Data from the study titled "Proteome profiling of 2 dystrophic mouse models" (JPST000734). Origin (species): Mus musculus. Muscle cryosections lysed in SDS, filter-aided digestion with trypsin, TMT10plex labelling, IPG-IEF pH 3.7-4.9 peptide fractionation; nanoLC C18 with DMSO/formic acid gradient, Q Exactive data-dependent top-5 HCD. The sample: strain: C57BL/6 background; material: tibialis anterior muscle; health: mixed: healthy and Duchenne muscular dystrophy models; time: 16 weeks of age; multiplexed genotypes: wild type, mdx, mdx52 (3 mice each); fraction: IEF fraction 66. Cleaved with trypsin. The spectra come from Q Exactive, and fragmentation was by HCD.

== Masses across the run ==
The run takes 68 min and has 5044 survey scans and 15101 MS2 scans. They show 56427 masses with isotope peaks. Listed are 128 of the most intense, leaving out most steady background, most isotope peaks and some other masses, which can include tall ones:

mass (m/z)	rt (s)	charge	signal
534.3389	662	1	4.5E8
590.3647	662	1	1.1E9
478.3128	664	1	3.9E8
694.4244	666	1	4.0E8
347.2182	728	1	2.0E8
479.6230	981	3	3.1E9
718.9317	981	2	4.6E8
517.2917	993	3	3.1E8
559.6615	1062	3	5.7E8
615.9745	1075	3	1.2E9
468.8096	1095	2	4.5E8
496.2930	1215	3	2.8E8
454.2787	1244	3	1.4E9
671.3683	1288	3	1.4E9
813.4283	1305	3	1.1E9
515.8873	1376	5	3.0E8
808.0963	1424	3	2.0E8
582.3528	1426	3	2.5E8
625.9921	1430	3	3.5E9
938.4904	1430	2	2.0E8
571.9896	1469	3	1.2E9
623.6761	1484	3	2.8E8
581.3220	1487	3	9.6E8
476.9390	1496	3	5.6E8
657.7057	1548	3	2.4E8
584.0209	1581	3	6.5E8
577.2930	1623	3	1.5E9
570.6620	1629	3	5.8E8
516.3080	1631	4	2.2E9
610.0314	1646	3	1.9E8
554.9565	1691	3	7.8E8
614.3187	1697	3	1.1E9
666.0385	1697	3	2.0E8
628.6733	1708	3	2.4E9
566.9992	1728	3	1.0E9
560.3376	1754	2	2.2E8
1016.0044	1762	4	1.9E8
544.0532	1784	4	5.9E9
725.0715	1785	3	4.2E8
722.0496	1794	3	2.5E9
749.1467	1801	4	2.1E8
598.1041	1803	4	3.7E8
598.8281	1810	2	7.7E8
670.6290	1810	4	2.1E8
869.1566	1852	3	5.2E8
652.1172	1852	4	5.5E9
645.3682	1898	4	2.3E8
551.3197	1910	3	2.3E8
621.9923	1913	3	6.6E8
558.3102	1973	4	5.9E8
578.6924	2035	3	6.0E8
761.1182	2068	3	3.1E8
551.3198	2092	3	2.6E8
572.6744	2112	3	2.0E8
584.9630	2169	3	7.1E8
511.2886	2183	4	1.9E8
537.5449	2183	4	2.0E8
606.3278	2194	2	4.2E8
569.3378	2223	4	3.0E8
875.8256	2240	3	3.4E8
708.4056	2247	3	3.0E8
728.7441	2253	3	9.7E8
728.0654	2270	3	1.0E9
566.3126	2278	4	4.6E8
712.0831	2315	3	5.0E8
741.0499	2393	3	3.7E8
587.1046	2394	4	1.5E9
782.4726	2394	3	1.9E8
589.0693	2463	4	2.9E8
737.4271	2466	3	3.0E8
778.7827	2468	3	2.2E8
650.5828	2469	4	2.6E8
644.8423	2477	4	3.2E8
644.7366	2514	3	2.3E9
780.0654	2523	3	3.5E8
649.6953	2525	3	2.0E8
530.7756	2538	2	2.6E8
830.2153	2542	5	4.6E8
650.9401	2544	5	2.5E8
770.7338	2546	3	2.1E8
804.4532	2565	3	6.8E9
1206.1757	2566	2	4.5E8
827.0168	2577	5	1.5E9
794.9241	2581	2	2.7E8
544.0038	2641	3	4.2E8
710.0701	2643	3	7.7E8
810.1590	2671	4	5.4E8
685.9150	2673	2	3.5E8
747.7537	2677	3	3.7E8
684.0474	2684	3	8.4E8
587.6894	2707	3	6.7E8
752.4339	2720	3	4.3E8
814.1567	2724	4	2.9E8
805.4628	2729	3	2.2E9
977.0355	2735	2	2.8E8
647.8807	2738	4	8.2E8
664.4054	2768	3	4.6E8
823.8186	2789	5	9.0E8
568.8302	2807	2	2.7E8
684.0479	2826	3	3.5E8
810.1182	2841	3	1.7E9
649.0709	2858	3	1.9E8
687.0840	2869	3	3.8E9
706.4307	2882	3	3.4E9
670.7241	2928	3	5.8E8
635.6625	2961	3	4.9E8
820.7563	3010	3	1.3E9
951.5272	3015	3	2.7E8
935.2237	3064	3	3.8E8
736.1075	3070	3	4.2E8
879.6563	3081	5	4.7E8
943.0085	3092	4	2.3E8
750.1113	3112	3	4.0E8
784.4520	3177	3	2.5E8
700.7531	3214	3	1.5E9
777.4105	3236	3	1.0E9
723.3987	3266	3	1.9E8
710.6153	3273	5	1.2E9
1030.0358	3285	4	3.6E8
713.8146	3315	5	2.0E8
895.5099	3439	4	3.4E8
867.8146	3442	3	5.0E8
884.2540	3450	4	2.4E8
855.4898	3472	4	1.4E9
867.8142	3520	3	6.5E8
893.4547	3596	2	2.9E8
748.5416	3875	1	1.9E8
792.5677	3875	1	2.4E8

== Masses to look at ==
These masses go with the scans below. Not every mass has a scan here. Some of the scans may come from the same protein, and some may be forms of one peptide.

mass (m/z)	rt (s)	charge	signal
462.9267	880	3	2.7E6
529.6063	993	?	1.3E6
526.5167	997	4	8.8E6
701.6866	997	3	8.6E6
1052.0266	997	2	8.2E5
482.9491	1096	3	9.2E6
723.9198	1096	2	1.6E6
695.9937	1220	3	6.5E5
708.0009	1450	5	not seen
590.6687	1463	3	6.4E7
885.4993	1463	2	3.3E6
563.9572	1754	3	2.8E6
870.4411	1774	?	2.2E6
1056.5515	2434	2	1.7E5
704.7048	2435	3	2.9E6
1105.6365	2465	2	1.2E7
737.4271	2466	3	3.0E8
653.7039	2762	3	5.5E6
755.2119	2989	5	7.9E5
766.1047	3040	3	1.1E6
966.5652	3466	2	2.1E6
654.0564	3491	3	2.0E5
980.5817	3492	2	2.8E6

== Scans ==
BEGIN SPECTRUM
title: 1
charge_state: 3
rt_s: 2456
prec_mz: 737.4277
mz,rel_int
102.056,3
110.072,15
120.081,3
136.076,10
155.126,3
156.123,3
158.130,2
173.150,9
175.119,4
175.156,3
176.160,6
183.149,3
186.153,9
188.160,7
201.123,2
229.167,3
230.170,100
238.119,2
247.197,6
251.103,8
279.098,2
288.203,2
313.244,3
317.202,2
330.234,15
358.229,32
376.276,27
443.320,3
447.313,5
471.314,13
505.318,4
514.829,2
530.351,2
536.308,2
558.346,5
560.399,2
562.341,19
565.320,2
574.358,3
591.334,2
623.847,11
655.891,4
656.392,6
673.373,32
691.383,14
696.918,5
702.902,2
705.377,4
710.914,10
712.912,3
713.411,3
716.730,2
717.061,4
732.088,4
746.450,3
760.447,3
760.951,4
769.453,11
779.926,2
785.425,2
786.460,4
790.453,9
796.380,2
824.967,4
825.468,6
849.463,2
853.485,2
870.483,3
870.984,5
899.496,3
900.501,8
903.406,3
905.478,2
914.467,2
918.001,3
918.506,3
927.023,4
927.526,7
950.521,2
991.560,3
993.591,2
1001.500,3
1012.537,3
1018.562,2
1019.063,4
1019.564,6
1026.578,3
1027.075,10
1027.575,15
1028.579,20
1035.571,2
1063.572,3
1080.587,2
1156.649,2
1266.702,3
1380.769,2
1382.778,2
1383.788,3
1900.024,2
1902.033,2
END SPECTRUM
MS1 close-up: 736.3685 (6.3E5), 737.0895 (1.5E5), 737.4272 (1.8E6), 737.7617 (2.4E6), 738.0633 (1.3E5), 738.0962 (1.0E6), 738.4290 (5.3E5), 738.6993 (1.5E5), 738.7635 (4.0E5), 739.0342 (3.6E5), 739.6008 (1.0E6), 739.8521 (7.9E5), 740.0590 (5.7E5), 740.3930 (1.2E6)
Candidates:
- [TMT6plex]-QLSDLNYK[TMT6plex]VEGEK[TMT6plex] (confidence 99%)
Source protein: Nebulin (Neb, A0A571BF58)
Ions assigned: [(230.170, "intact tag"), (358.229, "b1"), (673.373, "b4"), (376.276, "y1"), (562.341, "y3"), (330.234, "a1"), (691.383, "y4"), (471.314, "b2"), (769.453, "y9^2"), (710.914, "b8^2"), (136.076, "imm. Y"), (790.453, "y5"), (900.501, "b6"), (927.526, "y12^2 13C"), (656.392, "y7^2 13C"), (825.468, "b10^2 13C"), (870.984, "y11^2 13C"), (558.346, "b3"), (505.318, "y2"), (786.460, "b5"), (655.891, "y7^2"), (824.967, "b10^2"), (760.951, "b9^2 13C"), (927.023, "y12^2"), (918.506, "y12-NH3^2"), (713.411, "y8^2 13C"), (870.483, "y11^2"), (574.358, "y6^2"), (443.320, "a2"), (102.056, "imm. E"), (760.447, "b9^2"), (1063.572, "b7"), (918.001, "b12^2"), (712.912, "y8^2"), (1035.571, "a7"), (853.485, "b11^2"), (530.351, "a3")]

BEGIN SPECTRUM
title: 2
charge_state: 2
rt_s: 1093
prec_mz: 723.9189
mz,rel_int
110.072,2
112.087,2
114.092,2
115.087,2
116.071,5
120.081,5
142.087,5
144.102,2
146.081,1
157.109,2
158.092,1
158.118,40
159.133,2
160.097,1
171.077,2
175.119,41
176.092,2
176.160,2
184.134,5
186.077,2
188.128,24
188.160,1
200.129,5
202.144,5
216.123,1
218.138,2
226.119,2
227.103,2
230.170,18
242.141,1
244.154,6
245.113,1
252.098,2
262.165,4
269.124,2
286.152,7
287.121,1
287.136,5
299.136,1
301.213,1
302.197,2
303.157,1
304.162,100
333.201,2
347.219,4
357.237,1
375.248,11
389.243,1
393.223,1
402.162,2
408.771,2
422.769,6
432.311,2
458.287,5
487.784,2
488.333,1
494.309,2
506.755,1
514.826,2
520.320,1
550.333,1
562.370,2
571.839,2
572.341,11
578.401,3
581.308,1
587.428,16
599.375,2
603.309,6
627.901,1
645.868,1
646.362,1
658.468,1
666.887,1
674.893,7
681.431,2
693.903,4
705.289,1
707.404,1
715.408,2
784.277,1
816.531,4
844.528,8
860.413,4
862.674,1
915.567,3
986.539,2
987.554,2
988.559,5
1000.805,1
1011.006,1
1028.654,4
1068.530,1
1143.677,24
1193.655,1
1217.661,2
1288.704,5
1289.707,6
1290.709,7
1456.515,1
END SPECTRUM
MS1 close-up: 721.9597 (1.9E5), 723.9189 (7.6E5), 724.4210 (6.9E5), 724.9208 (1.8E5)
Candidates:
- [TMT6plex]-K[TMT6plex]AGEALN[Deamidated]ER (confidence 99%)
Source protein: Nebulin (Neb, A0A571BF58)
Ions assigned: [(304.162, "y2"), (175.119, "y1"), (1143.677, "b7"), (230.170, "intact tag"), (587.428, "b1"), (572.341, "b7^2"), (844.528, "b4"), (286.152, "y2-H2O"), (603.309, "y5"), (422.769, "b4^2"), (287.136, "y2-NH3"), (458.287, "b5^2"), (816.531, "a4"), (860.413, "y8"), (1028.654, "b6"), (915.567, "b5"), (715.408, "prec-NH3^2"), (112.087, "imm. R-NH3"), (514.826, "b6^2"), (157.109, "y1-H2O"), (402.162, "y3-NH3"), (658.468, "b2"), (158.092, "y1-NH3")]

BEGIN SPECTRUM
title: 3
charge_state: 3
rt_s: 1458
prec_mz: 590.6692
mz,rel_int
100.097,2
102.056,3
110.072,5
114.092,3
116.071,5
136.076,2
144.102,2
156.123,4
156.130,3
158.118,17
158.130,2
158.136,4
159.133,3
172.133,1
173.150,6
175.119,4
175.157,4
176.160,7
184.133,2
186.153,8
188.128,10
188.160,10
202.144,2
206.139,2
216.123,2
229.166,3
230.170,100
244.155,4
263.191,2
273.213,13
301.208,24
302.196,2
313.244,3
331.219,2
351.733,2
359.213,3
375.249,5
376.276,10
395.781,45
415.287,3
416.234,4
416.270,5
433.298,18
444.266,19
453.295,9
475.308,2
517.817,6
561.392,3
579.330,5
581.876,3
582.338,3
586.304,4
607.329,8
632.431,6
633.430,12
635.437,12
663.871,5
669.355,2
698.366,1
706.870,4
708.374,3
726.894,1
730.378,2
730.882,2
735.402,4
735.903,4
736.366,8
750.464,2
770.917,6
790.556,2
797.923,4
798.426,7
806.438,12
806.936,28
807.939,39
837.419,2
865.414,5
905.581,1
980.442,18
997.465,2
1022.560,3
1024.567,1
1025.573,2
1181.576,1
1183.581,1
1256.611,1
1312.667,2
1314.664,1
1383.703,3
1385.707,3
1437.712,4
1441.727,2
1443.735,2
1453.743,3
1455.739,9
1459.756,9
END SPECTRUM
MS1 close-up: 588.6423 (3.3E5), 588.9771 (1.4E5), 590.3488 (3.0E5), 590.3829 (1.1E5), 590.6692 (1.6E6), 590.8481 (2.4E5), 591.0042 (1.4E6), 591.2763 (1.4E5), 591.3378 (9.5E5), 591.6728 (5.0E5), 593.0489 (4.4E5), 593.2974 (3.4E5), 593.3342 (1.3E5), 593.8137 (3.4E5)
Candidates:
- [TMT6plex]-AE[Methyl]YEEDK[TMT6plex]GK[TMT6plex] (confidence 90%)
Source protein: Nebulin (Neb, A0A571BF58)
Ions assigned: [(230.170, "intact tag"), (395.781, "y3^2"), (301.208, "b1"), (444.266, "b2"), (433.298, "y2"), (980.442, "b6"), (273.213, "a1"), (376.276, "y1"), (453.295, "y4^2"), (736.366, "b4"), (607.329, "b3"), (517.817, "y5^2"), (416.270, "a2"), (663.871, "y7^2"), (865.414, "b5"), (579.330, "a3"), (735.903, "y8^2 13C"), (735.402, "y8^2"), (708.374, "a4"), (415.287, "y2-H2O"), (582.338, "y6^2"), (102.056, "imm. E"), (790.556, "y3"), (837.419, "a5"), (136.076, "imm. Y"), (669.355, "b7^2"), (905.581, "y4")]

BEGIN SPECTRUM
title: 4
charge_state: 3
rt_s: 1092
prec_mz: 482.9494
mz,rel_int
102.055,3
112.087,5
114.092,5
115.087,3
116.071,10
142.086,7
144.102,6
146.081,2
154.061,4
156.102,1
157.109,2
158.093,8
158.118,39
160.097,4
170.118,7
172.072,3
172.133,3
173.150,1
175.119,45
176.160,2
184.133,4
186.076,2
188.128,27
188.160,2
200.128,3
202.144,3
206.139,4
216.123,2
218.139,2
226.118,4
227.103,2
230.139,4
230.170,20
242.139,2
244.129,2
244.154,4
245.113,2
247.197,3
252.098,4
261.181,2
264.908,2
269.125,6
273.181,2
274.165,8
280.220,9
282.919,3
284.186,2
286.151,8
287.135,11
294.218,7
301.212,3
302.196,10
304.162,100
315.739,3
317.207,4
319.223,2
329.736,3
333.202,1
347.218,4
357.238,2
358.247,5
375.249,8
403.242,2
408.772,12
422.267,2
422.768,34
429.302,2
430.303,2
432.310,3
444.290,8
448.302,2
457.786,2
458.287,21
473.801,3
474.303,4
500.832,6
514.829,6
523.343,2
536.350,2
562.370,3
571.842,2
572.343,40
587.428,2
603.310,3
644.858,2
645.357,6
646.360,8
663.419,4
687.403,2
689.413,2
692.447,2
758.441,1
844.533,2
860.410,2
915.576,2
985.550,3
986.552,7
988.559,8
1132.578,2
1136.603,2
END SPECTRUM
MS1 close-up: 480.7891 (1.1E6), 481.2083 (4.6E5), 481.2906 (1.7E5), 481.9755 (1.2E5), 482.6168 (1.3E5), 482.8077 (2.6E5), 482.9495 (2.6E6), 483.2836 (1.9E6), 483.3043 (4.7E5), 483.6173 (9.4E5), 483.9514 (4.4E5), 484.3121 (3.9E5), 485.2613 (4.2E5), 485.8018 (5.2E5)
The same neutral mass as scan 2, at another charge and at about the same time. Recurring here: scan 2's b5, b5^2, b6^2, b7^2, y1, y2, y5 and y8.
Candidates:
- [TMT6plex]-K[TMT6plex]AGEALN[Deamidated]ER (confidence 99%)
Source protein: Nebulin (Neb, A0A571BF58)
Ions assigned: [(304.162, "y2"), (175.119, "y1"), (572.343, "b7^2"), (422.768, "b4^2"), (458.287, "b5^2"), (230.170, "intact tag"), (287.135, "y2-NH3"), (286.151, "y2-H2O"), (158.093, "y1-NH3"), (294.218, "b1^2"), (514.829, "b6^2"), (112.087, "imm. R-NH3"), (358.247, "b3^2"), (603.310, "y5"), (102.055, "imm. E"), (329.736, "b2^2"), (860.410, "y8"), (844.533, "b4"), (157.109, "y1-H2O"), (915.576, "b5"), (587.428, "b1")]

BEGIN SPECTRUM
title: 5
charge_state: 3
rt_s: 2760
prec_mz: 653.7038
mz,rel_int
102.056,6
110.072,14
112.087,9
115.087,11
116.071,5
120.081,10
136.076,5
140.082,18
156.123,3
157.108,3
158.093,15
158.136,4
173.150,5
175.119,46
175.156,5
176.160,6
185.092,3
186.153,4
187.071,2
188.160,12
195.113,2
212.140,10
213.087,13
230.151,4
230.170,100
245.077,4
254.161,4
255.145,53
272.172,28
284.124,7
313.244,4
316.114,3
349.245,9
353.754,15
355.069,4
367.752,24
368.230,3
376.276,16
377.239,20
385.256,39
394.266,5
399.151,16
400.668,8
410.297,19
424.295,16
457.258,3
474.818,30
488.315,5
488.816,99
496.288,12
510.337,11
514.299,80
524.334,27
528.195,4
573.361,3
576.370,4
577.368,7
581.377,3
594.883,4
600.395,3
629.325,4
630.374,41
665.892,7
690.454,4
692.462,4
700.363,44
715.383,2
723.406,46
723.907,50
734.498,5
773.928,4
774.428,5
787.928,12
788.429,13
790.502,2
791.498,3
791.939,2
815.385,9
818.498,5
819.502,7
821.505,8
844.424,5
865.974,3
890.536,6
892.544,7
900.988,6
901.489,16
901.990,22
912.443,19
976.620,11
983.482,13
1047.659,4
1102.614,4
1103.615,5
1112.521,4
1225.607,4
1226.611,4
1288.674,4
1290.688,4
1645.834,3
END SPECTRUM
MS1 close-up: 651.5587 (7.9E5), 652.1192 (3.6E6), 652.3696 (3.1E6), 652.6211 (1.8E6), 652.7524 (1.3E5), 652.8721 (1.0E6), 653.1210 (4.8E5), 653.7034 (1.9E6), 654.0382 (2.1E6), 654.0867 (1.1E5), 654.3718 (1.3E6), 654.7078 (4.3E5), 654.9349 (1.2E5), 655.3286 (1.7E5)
Candidates:
- [TMT6plex]-FK[TMT6plex]LEAPDADELPR (confidence 99%)
Source protein: Aconitate hydratase, mitochondrial (Aco2, Q99KI0)
Ions assigned: [(230.170, "intact tag"), (488.816, "b4^2"), (514.299, "y4"), (255.145, "y2-NH3"), (723.907, "b9^2 13C"), (175.119, "y1"), (723.406, "b9^2"), (700.363, "y6"), (630.374, "b7^2"), (385.256, "y3"), (272.172, "y2"), (524.334, "b5^2"), (367.752, "b2^2"), (377.239, "b1"), (912.443, "y8"), (399.151, "PDAD internal"), (424.295, "b3^2"), (158.093, "y1-NH3"), (788.429, "b10^2 13C"), (983.482, "y9"), (213.087, "PD internal"), (496.288, "y4-H2O"), (787.928, "b10^2"), (976.620, "b4"), (120.081, "imm. F"), (349.245, "a1"), (815.385, "y7"), (112.087, "imm. R-NH3"), (284.124, "APD internal"), (665.892, "b8^2"), (102.056, "imm. E"), (734.498, "b2"), (1112.521, "y10"), (528.195, "PDADE internal"), (1047.659, "b5"), (1226.611, "y11 13C"), (629.325, "y5"), (1225.607, "y11"), (254.161, "y2-H2O"), (245.077, "DE internal"), (316.114, "ADE internal"), (368.230, "y3-NH3"), (157.108, "y1-H2O"), (600.395, "K[TMT6plex]LE internal"), (185.092, "PD-CO internal"), (187.071, "DA internal"), (791.939, "y12^2")]

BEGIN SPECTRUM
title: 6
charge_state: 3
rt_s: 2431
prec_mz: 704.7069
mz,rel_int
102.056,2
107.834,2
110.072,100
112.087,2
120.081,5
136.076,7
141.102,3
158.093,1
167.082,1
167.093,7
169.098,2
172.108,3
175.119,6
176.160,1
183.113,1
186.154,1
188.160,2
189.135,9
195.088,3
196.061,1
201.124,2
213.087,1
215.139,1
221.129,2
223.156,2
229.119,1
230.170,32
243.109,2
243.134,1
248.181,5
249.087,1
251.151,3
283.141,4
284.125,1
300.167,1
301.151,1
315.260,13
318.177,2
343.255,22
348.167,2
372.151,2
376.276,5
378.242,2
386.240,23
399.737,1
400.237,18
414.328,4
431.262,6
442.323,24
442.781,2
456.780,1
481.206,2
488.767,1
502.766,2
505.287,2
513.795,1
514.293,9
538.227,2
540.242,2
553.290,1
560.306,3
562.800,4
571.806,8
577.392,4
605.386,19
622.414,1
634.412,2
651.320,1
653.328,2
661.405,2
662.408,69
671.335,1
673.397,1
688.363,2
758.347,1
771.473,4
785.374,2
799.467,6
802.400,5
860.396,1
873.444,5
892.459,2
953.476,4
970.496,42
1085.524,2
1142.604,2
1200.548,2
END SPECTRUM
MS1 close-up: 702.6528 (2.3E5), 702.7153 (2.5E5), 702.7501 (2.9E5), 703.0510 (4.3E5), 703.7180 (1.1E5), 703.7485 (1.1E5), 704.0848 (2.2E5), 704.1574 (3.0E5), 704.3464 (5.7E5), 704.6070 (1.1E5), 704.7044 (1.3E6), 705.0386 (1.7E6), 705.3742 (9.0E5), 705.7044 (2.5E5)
Candidates:
- [TMT6plex]-IVYGHLDDPANQEIE[Methyl]R (confidence 90%)
Source protein: Aconitate hydratase, mitochondrial (Aco2, Q99KI0)
Ions assigned: [(110.072, "imm. H"), (662.408, "b4"), (970.496, "y8"), (230.170, "intact tag"), (442.323, "b2"), (343.255, "b1"), (605.386, "b3"), (400.237, "b5^2"), (315.260, "a1"), (514.293, "b7^2"), (571.806, "b8^2"), (136.076, "imm. Y"), (167.093, "GH-CO internal"), (175.119, "y1"), (799.467, "b5"), (431.262, "y3"), (873.444, "y7"), (802.400, "y6"), (771.473, "a5"), (283.141, "PAN internal"), (953.476, "y8-NH3"), (414.328, "a2"), (577.392, "a3"), (562.800, "b8-H2O^2"), (195.088, "GH internal"), (251.151, "HL internal"), (560.306, "y4"), (141.102, "PA-CO internal"), (785.374, "y6-NH3"), (1085.524, "y9"), (243.109, "NQ internal"), (688.363, "y5"), (1200.548, "y10"), (653.328, "PANQEI internal"), (223.156, "HL-CO internal"), (169.098, "PA internal"), (318.177, "y2"), (481.206, "HLDD internal"), (540.242, "PANQE internal"), (201.124, "LD-CO internal"), (112.087, "imm. R-NH3"), (372.151, "NQE internal"), (634.412, "a4"), (1142.604, "b8"), (102.056, "imm. E"), (505.287, "b7-H2O^2"), (456.780, "b6^2"), (229.119, "LD internal"), (158.093, "y1-NH3"), (243.134, "EI internal"), (215.139, "EI-CO internal"), (300.167, "y2-H2O"), (671.335, "y5-NH3"), (284.125, "DPA internal"), (213.087, "DP internal"), (301.151, "y2-NH3")]

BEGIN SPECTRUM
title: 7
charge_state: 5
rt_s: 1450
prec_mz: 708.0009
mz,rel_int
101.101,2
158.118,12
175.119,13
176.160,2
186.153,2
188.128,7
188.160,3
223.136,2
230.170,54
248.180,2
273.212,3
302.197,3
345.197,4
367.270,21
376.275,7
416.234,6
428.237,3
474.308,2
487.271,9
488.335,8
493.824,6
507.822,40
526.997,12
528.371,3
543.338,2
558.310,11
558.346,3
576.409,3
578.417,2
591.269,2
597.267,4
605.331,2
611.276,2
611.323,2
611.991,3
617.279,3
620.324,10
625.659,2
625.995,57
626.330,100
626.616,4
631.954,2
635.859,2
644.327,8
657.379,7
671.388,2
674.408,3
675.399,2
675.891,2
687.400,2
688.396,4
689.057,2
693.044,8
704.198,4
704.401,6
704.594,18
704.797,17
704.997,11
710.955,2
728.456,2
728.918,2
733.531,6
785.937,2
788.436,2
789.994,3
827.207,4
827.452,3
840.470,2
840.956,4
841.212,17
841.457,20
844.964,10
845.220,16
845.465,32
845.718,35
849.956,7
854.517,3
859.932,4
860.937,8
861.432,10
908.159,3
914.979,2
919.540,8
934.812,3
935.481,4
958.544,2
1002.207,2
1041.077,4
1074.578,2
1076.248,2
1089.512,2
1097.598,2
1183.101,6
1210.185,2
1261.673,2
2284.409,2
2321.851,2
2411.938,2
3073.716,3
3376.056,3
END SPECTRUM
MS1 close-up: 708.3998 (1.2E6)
Candidates:
- [TMT6plex]-DAAAVK[TMT6plex]PTENNEEESASK[TMT6plex]QDK[TMT6plex]K[TMT6plex] with an M+1 precursor (confidence 85%)
- something else (confidence 15%)
Source protein: Eukaryotic translation initiation factor 5B (Eif5b, Q05D44)
Ions assigned: [(230.170, "intact tag"), (507.822, "b6^2"), (367.270, "y2^2"), (841.457, "b12-H2O^2 13C"), (526.997, "y8^3"), (558.310, "b4"), (487.271, "b3"), (657.379, "b5"), (849.956, "b12^2"), (376.275, "y1"), (704.401, "prec-H2O^5 13C"), (416.234, "b2"), (733.531, "y2"), (345.197, "b1"), (704.198, "prec-H2O^5"), (840.956, "b12-H2O^2"), (934.812, "b20^3"), (854.517, "y9^2"), (528.371, "AVK[TMT6plex] internal"), (789.994, "y8^2"), (671.388, "b9^2"), (710.955, "y6^2"), (1097.598, "y13^2"), (474.308, "y6^3")]

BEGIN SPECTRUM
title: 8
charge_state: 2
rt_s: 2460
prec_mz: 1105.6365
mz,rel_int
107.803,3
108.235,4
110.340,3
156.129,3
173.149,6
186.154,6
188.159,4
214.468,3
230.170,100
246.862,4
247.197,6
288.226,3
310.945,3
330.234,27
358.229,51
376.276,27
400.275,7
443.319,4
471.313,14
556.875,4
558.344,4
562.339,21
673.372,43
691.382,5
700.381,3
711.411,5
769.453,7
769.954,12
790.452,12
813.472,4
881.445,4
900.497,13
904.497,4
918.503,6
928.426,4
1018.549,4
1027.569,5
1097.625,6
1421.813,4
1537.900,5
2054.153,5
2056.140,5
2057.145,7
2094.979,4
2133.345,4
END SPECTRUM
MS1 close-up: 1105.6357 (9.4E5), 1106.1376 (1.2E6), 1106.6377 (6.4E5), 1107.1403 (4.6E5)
The same neutral mass as scan 1, at another charge and at about the same time. The peaks in common include scan 1's b3, b4, b6, y1, y3, y4, y5 and y9^2.
Candidates:
- [TMT6plex]-QLSDLNYK[TMT6plex]VEGEK[TMT6plex] (confidence 99%)
Source protein: Nebulin (Neb, A0A571BF58)
Ions assigned: [(230.170, "intact tag"), (358.229, "b1"), (673.372, "b4"), (330.234, "a1"), (376.276, "y1"), (562.339, "y3"), (471.313, "b2"), (900.497, "b6"), (790.452, "y5"), (769.954, "y9^2 13C"), (769.453, "y9^2"), (918.503, "y12-NH3^2"), (1537.900, "y9"), (691.382, "y4"), (443.319, "a2"), (558.344, "b3")]

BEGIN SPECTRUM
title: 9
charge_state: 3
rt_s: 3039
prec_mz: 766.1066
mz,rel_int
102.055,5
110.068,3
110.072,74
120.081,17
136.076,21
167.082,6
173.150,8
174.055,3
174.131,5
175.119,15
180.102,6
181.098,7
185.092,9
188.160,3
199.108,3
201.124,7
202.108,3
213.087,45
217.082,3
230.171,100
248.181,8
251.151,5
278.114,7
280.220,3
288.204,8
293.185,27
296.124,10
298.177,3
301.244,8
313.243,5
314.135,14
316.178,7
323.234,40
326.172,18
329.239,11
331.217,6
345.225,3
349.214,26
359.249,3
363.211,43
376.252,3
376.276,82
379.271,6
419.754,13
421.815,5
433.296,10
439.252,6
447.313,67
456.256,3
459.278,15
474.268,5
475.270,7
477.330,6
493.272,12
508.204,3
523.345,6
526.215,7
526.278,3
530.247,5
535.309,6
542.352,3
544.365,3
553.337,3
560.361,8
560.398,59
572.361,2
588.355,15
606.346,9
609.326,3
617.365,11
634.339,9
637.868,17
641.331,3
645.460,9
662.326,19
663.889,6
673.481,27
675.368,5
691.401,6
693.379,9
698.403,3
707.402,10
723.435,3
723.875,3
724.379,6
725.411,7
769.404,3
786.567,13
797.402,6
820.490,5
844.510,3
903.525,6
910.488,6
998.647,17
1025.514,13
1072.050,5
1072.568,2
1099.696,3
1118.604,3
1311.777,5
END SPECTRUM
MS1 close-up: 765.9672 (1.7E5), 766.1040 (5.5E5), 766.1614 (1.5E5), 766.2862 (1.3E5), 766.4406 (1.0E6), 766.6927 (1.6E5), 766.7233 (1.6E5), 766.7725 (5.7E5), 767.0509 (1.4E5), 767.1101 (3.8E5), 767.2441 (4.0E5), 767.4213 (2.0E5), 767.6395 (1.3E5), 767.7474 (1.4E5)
Candidates:
- [TMT6plex]-TQIH[Oxidation]IM[Oxidation]PDTPDIILAK[TMT6plex] (confidence 60%)
- something else (confidence 40%)
Source protein: Nebulin (Neb, A0A571BF58), if the peptide is right
Ions assigned: [(230.171, "intact tag"), (376.276, "y1"), (110.072, "imm. H"), (447.313, "y2"), (560.398, "y3"), (363.211, "b4^2"), (673.481, "y4"), (326.172, "PDI internal"), (998.647, "y7"), (459.278, "b2"), (314.135, "PDT internal"), (786.567, "y5"), (419.754, "b5^2"), (493.272, "b6^2"), (707.402, "b4-H2O"), (296.124, "PDT-H2O internal"), (526.215, "PDTPD internal"), (725.411, "b4"), (331.217, "b1"), (1311.777, "y10"), (820.490, "b5-H2O"), (544.365, "a3"), (1099.696, "y8"), (359.249, "y1-NH3"), (572.361, "b3")]

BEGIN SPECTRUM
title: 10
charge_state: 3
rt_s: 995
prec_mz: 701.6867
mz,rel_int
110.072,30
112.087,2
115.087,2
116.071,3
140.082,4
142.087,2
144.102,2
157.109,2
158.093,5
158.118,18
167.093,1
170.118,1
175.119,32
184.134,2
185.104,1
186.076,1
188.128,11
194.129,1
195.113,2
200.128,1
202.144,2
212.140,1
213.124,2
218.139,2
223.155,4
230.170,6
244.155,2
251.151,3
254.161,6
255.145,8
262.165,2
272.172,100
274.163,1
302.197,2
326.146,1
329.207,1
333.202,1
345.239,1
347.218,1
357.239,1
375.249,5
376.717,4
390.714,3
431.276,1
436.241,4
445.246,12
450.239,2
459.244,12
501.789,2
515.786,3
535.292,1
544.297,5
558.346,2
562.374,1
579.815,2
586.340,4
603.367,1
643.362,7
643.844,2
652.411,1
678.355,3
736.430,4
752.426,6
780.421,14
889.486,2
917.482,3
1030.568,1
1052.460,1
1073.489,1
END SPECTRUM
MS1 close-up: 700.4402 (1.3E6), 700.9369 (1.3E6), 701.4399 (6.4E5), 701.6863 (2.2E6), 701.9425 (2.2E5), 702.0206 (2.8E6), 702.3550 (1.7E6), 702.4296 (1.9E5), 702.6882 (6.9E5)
Candidates:
- [TMT6plex]-QK[Succinyl]GHHIGAQSVEDDPR (confidence 90%)
Source protein: Nebulin (Neb, A0A571BF58)
Ions assigned: [(272.172, "y2"), (175.119, "y1"), (110.072, "imm. H"), (780.421, "b4"), (459.244, "b5^2"), (255.145, "y2-NH3"), (643.362, "b3"), (752.426, "a4"), (230.170, "intact tag"), (254.161, "y2-H2O"), (158.093, "y1-NH3"), (544.297, "b7^2"), (586.340, "b2"), (223.155, "HI-CO internal"), (917.482, "b5"), (390.714, "b4^2"), (515.786, "b6^2"), (678.355, "b10-H2O^2"), (251.151, "HI internal"), (157.109, "y1-H2O"), (112.087, "imm. R-NH3"), (579.815, "b8^2"), (450.239, "b5-H2O^2"), (889.486, "a5"), (643.844, "b9^2"), (558.346, "a2"), (535.292, "b7-H2O^2"), (1073.489, "y10"), (1030.568, "b6")]

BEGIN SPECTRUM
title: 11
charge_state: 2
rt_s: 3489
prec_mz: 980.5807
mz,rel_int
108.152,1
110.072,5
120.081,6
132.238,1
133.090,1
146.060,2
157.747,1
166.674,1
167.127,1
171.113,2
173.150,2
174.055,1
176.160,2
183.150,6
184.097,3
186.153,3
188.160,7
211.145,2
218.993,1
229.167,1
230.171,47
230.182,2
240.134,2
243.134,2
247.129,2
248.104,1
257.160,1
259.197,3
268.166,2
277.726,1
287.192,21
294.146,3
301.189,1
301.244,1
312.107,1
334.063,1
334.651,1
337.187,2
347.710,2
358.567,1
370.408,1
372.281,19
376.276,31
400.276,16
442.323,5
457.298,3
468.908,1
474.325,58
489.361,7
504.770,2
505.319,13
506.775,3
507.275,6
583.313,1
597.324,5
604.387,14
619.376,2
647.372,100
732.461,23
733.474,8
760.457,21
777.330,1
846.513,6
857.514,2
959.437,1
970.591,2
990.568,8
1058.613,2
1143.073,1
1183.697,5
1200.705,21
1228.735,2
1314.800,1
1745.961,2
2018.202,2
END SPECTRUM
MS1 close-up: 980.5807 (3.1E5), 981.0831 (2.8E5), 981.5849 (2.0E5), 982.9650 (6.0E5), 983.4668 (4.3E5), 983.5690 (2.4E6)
Candidates:
- [TMT6plex]-GIGW[Trp->Kynurenin]IPIGSLEVEK[TMT6plex] (confidence 90%)
Source protein: Nebulin (Neb, A0A571BF58)
Ions assigned: [(647.372, "b4"), (230.171, "intact tag"), (376.276, "y1"), (732.461, "a5"), (1200.705, "y9"), (287.192, "b1"), (760.457, "b5"), (372.281, "a2"), (400.276, "b2"), (604.387, "y3"), (505.319, "y2"), (990.568, "y7"), (183.150, "IP-CO internal"), (846.513, "y5"), (597.324, "PIGSLE internal"), (457.298, "b3"), (259.197, "a1"), (268.166, "PIG internal"), (211.145, "IP internal"), (970.591, "b7"), (857.514, "b6"), (171.113, "IG internal"), (619.376, "a4"), (243.134, "LE internal"), (248.104, "GW[Trp->Kynurenin] internal")]

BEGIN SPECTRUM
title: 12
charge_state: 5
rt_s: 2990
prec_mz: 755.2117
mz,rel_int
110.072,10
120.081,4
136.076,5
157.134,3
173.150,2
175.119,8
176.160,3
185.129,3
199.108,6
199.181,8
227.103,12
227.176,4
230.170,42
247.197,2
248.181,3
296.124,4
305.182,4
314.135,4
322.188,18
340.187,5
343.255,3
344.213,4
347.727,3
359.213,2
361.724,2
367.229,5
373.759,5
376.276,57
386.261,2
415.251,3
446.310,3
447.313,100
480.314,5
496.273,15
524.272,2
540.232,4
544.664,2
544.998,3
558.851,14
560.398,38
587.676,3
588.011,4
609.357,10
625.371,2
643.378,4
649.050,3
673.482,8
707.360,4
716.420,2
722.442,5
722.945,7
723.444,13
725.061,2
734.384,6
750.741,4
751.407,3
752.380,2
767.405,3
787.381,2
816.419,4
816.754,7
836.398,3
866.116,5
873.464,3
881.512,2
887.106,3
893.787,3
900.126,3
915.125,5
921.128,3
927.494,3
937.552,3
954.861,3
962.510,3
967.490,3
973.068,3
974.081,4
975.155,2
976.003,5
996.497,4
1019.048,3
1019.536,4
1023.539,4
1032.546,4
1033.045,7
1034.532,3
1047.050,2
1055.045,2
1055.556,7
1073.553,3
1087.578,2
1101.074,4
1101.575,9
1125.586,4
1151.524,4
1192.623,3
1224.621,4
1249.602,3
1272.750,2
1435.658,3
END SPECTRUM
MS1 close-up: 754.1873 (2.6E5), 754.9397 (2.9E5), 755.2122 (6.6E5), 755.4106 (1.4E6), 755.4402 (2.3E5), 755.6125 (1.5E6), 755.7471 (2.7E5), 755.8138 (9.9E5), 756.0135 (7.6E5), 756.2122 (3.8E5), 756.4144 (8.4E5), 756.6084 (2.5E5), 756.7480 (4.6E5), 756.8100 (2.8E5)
Candidates:
- [TMT6plex]-HLYTEAW[Trp->Kynurenin]DADK[TMT6plex]ASIHVM[Oxidation]PDTPEILLAK[TMT6plex] (confidence 70%)
- [TMT6plex]-HLYTEAW[Trp->Kynurenin]DADK[TMT6plex]ASIHVMP[Oxidation]DTPEILLAK[TMT6plex] (confidence 5%)
- [TMT6plex]-HLYTEAW[Trp->Kynurenin]DADK[TMT6plex]ASIHVMPDTP[Oxidation]EILLAK[TMT6plex] (confidence 5%)
- something else (confidence 20%)
Same sequence; the site is what is uncertain.
Source protein: Nebulin (Neb, A0A571BF58)
Ions assigned (top candidate): [(447.313, "y2"), (376.276, "y1"), (230.170, "intact tag"), (560.398, "y3"), (227.103, "PE internal"), (110.072, "imm. H"), (1101.575, "b15^2 13C"), (199.181, "IL-CO internal"), (673.482, "y4"), (1033.045, "b14^2 13C"), (816.754, "b17^3 13C"), (734.384, "b15^3"), (199.108, "TP internal"), (976.003, "b13^2"), (340.187, "PEI internal"), (367.229, "b1"), (480.314, "b2"), (136.076, "imm. Y"), (227.176, "IL internal"), (1101.074, "b15^2"), (314.135, "PDT internal"), (540.232, "PDTPE internal"), (1023.539, "b14-H2O^2"), (816.419, "b17^3"), (296.124, "PDT-H2O internal"), (643.378, "b3"), (1032.546, "b14^2"), (1249.602, "b8"), (185.129, "LA internal"), (157.134, "LA-CO internal"), (873.464, "b5"), (887.106, "b19^3"), (767.405, "b16^3"), (967.490, "b13-NH3^2"), (1435.658, "b10"), (625.371, "b3-H2O")]

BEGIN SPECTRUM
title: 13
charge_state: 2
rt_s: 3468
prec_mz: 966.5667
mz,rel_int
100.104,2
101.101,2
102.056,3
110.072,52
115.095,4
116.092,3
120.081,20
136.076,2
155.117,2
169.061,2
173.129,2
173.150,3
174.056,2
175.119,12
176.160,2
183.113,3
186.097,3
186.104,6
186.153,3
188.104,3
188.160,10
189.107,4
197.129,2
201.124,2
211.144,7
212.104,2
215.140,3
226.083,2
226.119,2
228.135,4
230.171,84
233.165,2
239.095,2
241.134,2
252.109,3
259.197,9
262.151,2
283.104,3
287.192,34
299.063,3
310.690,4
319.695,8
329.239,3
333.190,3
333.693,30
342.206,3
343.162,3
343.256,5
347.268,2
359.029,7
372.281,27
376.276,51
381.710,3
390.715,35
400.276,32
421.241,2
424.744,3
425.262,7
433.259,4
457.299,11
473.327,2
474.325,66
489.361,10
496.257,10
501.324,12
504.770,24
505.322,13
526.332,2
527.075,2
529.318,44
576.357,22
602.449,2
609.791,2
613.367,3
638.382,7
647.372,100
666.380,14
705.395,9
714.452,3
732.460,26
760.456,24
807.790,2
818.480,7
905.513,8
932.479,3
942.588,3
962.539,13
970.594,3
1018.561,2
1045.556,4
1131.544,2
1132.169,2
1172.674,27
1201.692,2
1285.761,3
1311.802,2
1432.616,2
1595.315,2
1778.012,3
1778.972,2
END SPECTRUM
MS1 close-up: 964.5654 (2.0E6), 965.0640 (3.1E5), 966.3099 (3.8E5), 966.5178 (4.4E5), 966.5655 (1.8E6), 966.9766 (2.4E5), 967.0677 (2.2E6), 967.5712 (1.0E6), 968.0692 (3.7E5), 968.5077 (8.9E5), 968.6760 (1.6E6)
Candidates:
- [TMT6plex]-GIGW[Trp->Kynurenin]LPLGSLEAEK[TMT6plex] (confidence 90%)
Source protein: Nebulin (Neb, A0A571BF58)
Ions assigned: [(647.372, "b4"), (230.171, "intact tag"), (376.276, "y1"), (287.192, "b1"), (400.276, "b2"), (1172.674, "y9"), (372.281, "a2"), (732.460, "a5"), (760.456, "b5"), (576.357, "y3"), (962.539, "y7"), (505.322, "y2"), (457.299, "b3"), (705.395, "y4"), (259.197, "a1"), (905.513, "y6"), (211.144, "LP internal"), (818.480, "y5"), (183.113, "SL-H2O internal"), (970.594, "b7"), (1285.761, "y10"), (102.056, "imm. E"), (173.129, "SL-CO internal"), (201.124, "SL internal")]

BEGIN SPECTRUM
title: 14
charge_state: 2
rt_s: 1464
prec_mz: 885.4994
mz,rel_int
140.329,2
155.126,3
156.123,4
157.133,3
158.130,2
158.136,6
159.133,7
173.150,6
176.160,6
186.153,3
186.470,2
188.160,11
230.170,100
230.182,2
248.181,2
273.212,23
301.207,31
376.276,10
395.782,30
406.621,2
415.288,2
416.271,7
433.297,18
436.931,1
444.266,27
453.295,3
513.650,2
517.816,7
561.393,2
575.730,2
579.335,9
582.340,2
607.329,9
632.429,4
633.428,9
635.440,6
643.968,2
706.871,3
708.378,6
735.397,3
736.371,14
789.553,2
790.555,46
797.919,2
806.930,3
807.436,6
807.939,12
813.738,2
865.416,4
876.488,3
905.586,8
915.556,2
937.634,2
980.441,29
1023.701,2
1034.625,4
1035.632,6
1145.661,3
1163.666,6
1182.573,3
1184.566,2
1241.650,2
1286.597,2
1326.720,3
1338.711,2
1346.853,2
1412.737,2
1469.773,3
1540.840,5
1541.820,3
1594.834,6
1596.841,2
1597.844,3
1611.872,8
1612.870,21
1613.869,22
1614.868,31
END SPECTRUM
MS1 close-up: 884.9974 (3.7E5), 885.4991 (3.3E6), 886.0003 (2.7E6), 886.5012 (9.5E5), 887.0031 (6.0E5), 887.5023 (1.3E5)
The same neutral mass as scan 3, in a different charge state and at about the same time. Recurring here: that scan's y1, y2, y3, y4, y4^2, y5^2, y6^2 and y8^2.
Candidates:
- [TMT6plex]-AE[Methyl]YEEDK[TMT6plex]GK[TMT6plex] (confidence 90%)
Source protein: Nebulin (Neb, A0A571BF58)
Ions assigned: [(230.170, "intact tag"), (790.555, "y3"), (301.207, "b1"), (980.441, "b6"), (444.266, "b2"), (273.212, "a1"), (433.297, "y2"), (736.371, "b4"), (376.276, "y1"), (579.335, "a3"), (607.329, "b3"), (905.586, "y4"), (517.816, "y5^2"), (416.271, "a2"), (1163.666, "y6"), (708.378, "a4"), (1034.625, "y5"), (865.416, "b5"), (735.397, "y8^2"), (453.295, "y4^2"), (876.488, "prec-H2O^2"), (1145.661, "y6-H2O"), (1326.720, "y7"), (415.288, "y2-H2O"), (582.340, "y6^2")]

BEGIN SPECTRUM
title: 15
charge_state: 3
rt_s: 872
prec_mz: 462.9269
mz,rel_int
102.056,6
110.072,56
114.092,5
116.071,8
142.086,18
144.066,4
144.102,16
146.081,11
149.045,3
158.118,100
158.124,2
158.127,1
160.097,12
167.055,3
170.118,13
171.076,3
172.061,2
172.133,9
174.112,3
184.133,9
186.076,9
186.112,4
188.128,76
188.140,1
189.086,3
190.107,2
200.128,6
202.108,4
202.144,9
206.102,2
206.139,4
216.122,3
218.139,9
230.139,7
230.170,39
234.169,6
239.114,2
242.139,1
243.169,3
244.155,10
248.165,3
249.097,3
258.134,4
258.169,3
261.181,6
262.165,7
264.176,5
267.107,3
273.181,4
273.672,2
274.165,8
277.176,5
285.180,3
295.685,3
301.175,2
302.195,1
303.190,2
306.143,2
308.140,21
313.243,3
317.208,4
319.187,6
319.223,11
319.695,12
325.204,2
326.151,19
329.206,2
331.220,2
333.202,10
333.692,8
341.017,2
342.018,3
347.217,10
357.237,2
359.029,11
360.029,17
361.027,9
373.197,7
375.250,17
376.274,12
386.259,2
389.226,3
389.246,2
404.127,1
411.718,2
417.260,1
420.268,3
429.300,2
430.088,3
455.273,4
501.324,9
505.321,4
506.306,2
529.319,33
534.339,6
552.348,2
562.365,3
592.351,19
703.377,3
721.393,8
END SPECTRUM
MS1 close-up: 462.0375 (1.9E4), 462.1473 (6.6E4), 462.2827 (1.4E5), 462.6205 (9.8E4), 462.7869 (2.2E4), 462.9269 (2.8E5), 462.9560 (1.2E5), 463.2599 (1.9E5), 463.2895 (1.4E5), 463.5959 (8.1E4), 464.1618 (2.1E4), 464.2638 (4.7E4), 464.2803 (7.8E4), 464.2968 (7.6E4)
Candidates:
- [TMT6plex]-AK[Succinyl]HESEK[TMT6plex] (confidence 60%)
- something else (confidence 40%)
Source protein: Nebulin (Neb, A0A571BF58), if the peptide is right
Ions assigned: [(110.072, "imm. H"), (230.170, "intact tag"), (529.319, "b2"), (592.351, "y3"), (376.274, "y1"), (244.155, "y2-H2O^2"), (501.324, "a2"), (333.692, "b3^2"), (721.393, "y4"), (102.056, "imm. E"), (505.321, "y2"), (703.377, "y4-H2O")]

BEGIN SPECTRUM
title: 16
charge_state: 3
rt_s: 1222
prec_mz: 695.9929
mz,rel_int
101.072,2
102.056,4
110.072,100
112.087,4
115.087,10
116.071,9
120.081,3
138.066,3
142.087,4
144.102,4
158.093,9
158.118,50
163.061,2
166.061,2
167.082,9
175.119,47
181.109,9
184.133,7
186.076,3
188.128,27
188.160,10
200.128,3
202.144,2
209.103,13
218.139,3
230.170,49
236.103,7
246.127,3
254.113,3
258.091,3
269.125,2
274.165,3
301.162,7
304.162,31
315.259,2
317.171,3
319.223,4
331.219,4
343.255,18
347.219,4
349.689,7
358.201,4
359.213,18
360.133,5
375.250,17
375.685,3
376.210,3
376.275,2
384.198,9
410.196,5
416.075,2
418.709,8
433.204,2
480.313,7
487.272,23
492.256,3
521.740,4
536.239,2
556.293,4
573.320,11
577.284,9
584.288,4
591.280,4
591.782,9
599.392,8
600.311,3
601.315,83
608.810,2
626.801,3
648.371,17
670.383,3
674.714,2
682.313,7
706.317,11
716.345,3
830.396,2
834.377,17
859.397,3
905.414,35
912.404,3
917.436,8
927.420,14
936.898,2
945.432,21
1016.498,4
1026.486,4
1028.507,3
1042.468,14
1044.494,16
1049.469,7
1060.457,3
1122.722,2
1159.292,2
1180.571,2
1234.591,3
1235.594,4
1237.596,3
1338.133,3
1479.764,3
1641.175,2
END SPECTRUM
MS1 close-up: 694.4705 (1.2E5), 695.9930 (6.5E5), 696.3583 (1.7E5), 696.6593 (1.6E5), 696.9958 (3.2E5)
Candidates:
- [TMT6plex]-EQNPC[Carbamidomethyl]SVHAQC[Carbamidomethyl]IEER (confidence 99%)
Source protein: Thrombospondin-4 (Thbs4, Q9Z1T2)
Ions assigned: [(110.072, "imm. H"), (601.315, "b3"), (230.170, "intact tag"), (175.119, "y1"), (905.414, "y7"), (304.162, "y2"), (487.272, "b2"), (945.432, "b6"), (359.213, "b1"), (834.377, "y6"), (1044.494, "b7"), (927.420, "b6-H2O"), (1042.468, "y8"), (209.103, "HA internal"), (573.320, "a3"), (706.317, "y5"), (158.093, "y1-NH3"), (181.109, "HA-CO internal"), (917.436, "a6"), (682.313, "b10-NH3^2"), (360.133, "AQC[Carbamidomethyl] internal"), (112.087, "imm. R-NH3"), (1026.486, "b7-H2O"), (1016.498, "a7"), (521.740, "y8^2"), (584.288, "b3-NH3"), (591.280, "b8^2"), (331.219, "a1"), (1235.594, "b9-H2O 13C"), (102.056, "imm. E"), (1234.591, "b9-H2O"), (626.801, "b9^2"), (258.091, "PC[Carbamidomethyl] internal"), (433.204, "y3"), (101.072, "imm. Q")]

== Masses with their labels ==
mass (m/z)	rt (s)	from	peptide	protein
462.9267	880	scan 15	[TMT6plex]-AK[Succinyl]HESEK[TMT6plex] (uncertain)	Neb, if the peptide is right
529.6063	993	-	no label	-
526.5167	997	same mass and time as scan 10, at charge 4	[TMT6plex]-QK[Succinyl]GHHIGAQSVEDDPR	Neb
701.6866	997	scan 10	[TMT6plex]-QK[Succinyl]GHHIGAQSVEDDPR	Neb
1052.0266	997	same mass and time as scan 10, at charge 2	[TMT6plex]-QK[Succinyl]GHHIGAQSVEDDPR	Neb
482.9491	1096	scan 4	[TMT6plex]-K[TMT6plex]AGEALN[Deamidated]ER	Neb
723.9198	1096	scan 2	[TMT6plex]-K[TMT6plex]AGEALN[Deamidated]ER	Neb
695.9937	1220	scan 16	[TMT6plex]-EQNPC[Carbamidomethyl]SVHAQC[Carbamidomethyl]IEER	Thbs4
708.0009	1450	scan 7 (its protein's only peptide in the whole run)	[TMT6plex]-DAAAVK[TMT6plex]PTENNEEESASK[TMT6plex]QDK[TMT6plex]K[TMT6plex] with an M+1 precursor	Eif5b (rests on one peptide)
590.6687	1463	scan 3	[TMT6plex]-AE[Methyl]YEEDK[TMT6plex]GK[TMT6plex]	Neb
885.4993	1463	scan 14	[TMT6plex]-AE[Methyl]YEEDK[TMT6plex]GK[TMT6plex]	Neb
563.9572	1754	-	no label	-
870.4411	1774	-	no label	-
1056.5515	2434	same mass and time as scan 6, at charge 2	[TMT6plex]-IVYGHLDDPANQEIE[Methyl]R	Aco2
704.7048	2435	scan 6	[TMT6plex]-IVYGHLDDPANQEIE[Methyl]R	Aco2
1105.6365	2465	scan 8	[TMT6plex]-QLSDLNYK[TMT6plex]VEGEK[TMT6plex]	Neb
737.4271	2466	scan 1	[TMT6plex]-QLSDLNYK[TMT6plex]VEGEK[TMT6plex]	Neb
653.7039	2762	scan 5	[TMT6plex]-FK[TMT6plex]LEAPDADELPR	Aco2
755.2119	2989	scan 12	[TMT6plex]-HLYTEAW[Trp->Kynurenin]DADK[TMT6plex]ASIHVM[Oxidation]PDTPEILLAK[TMT6plex] (site uncertain)	Neb
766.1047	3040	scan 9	[TMT6plex]-TQIH[Oxidation]IM[Oxidation]PDTPDIILAK[TMT6plex] (uncertain)	Neb, if the peptide is right
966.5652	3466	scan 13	[TMT6plex]-GIGW[Trp->Kynurenin]LPLGSLEAEK[TMT6plex]	Neb
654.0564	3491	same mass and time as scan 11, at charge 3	[TMT6plex]-GIGW[Trp->Kynurenin]IPIGSLEVEK[TMT6plex]	Neb
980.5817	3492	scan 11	[TMT6plex]-GIGW[Trp->Kynurenin]IPIGSLEVEK[TMT6plex]	Neb

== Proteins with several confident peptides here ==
- Scans 1, 2, 3, 4, 8, 10, 11, 12, 13 and 14: 7 peptides of Nebulin (Neb, A0A571BF58). These scans cover residues 702-710, 1441-1454, 1457-1465, 1494-1506, 1929-1942, 3931-3957 and 4011-4026 of its 7523 residues. Scans 9 and 15 may belong here too.
- Scans 5 and 6: 2 peptides of Aconitate hydratase, mitochondrial (Aco2, Q99KI0). These scans cover residues 69-84 and 522-534 of its 780 residues.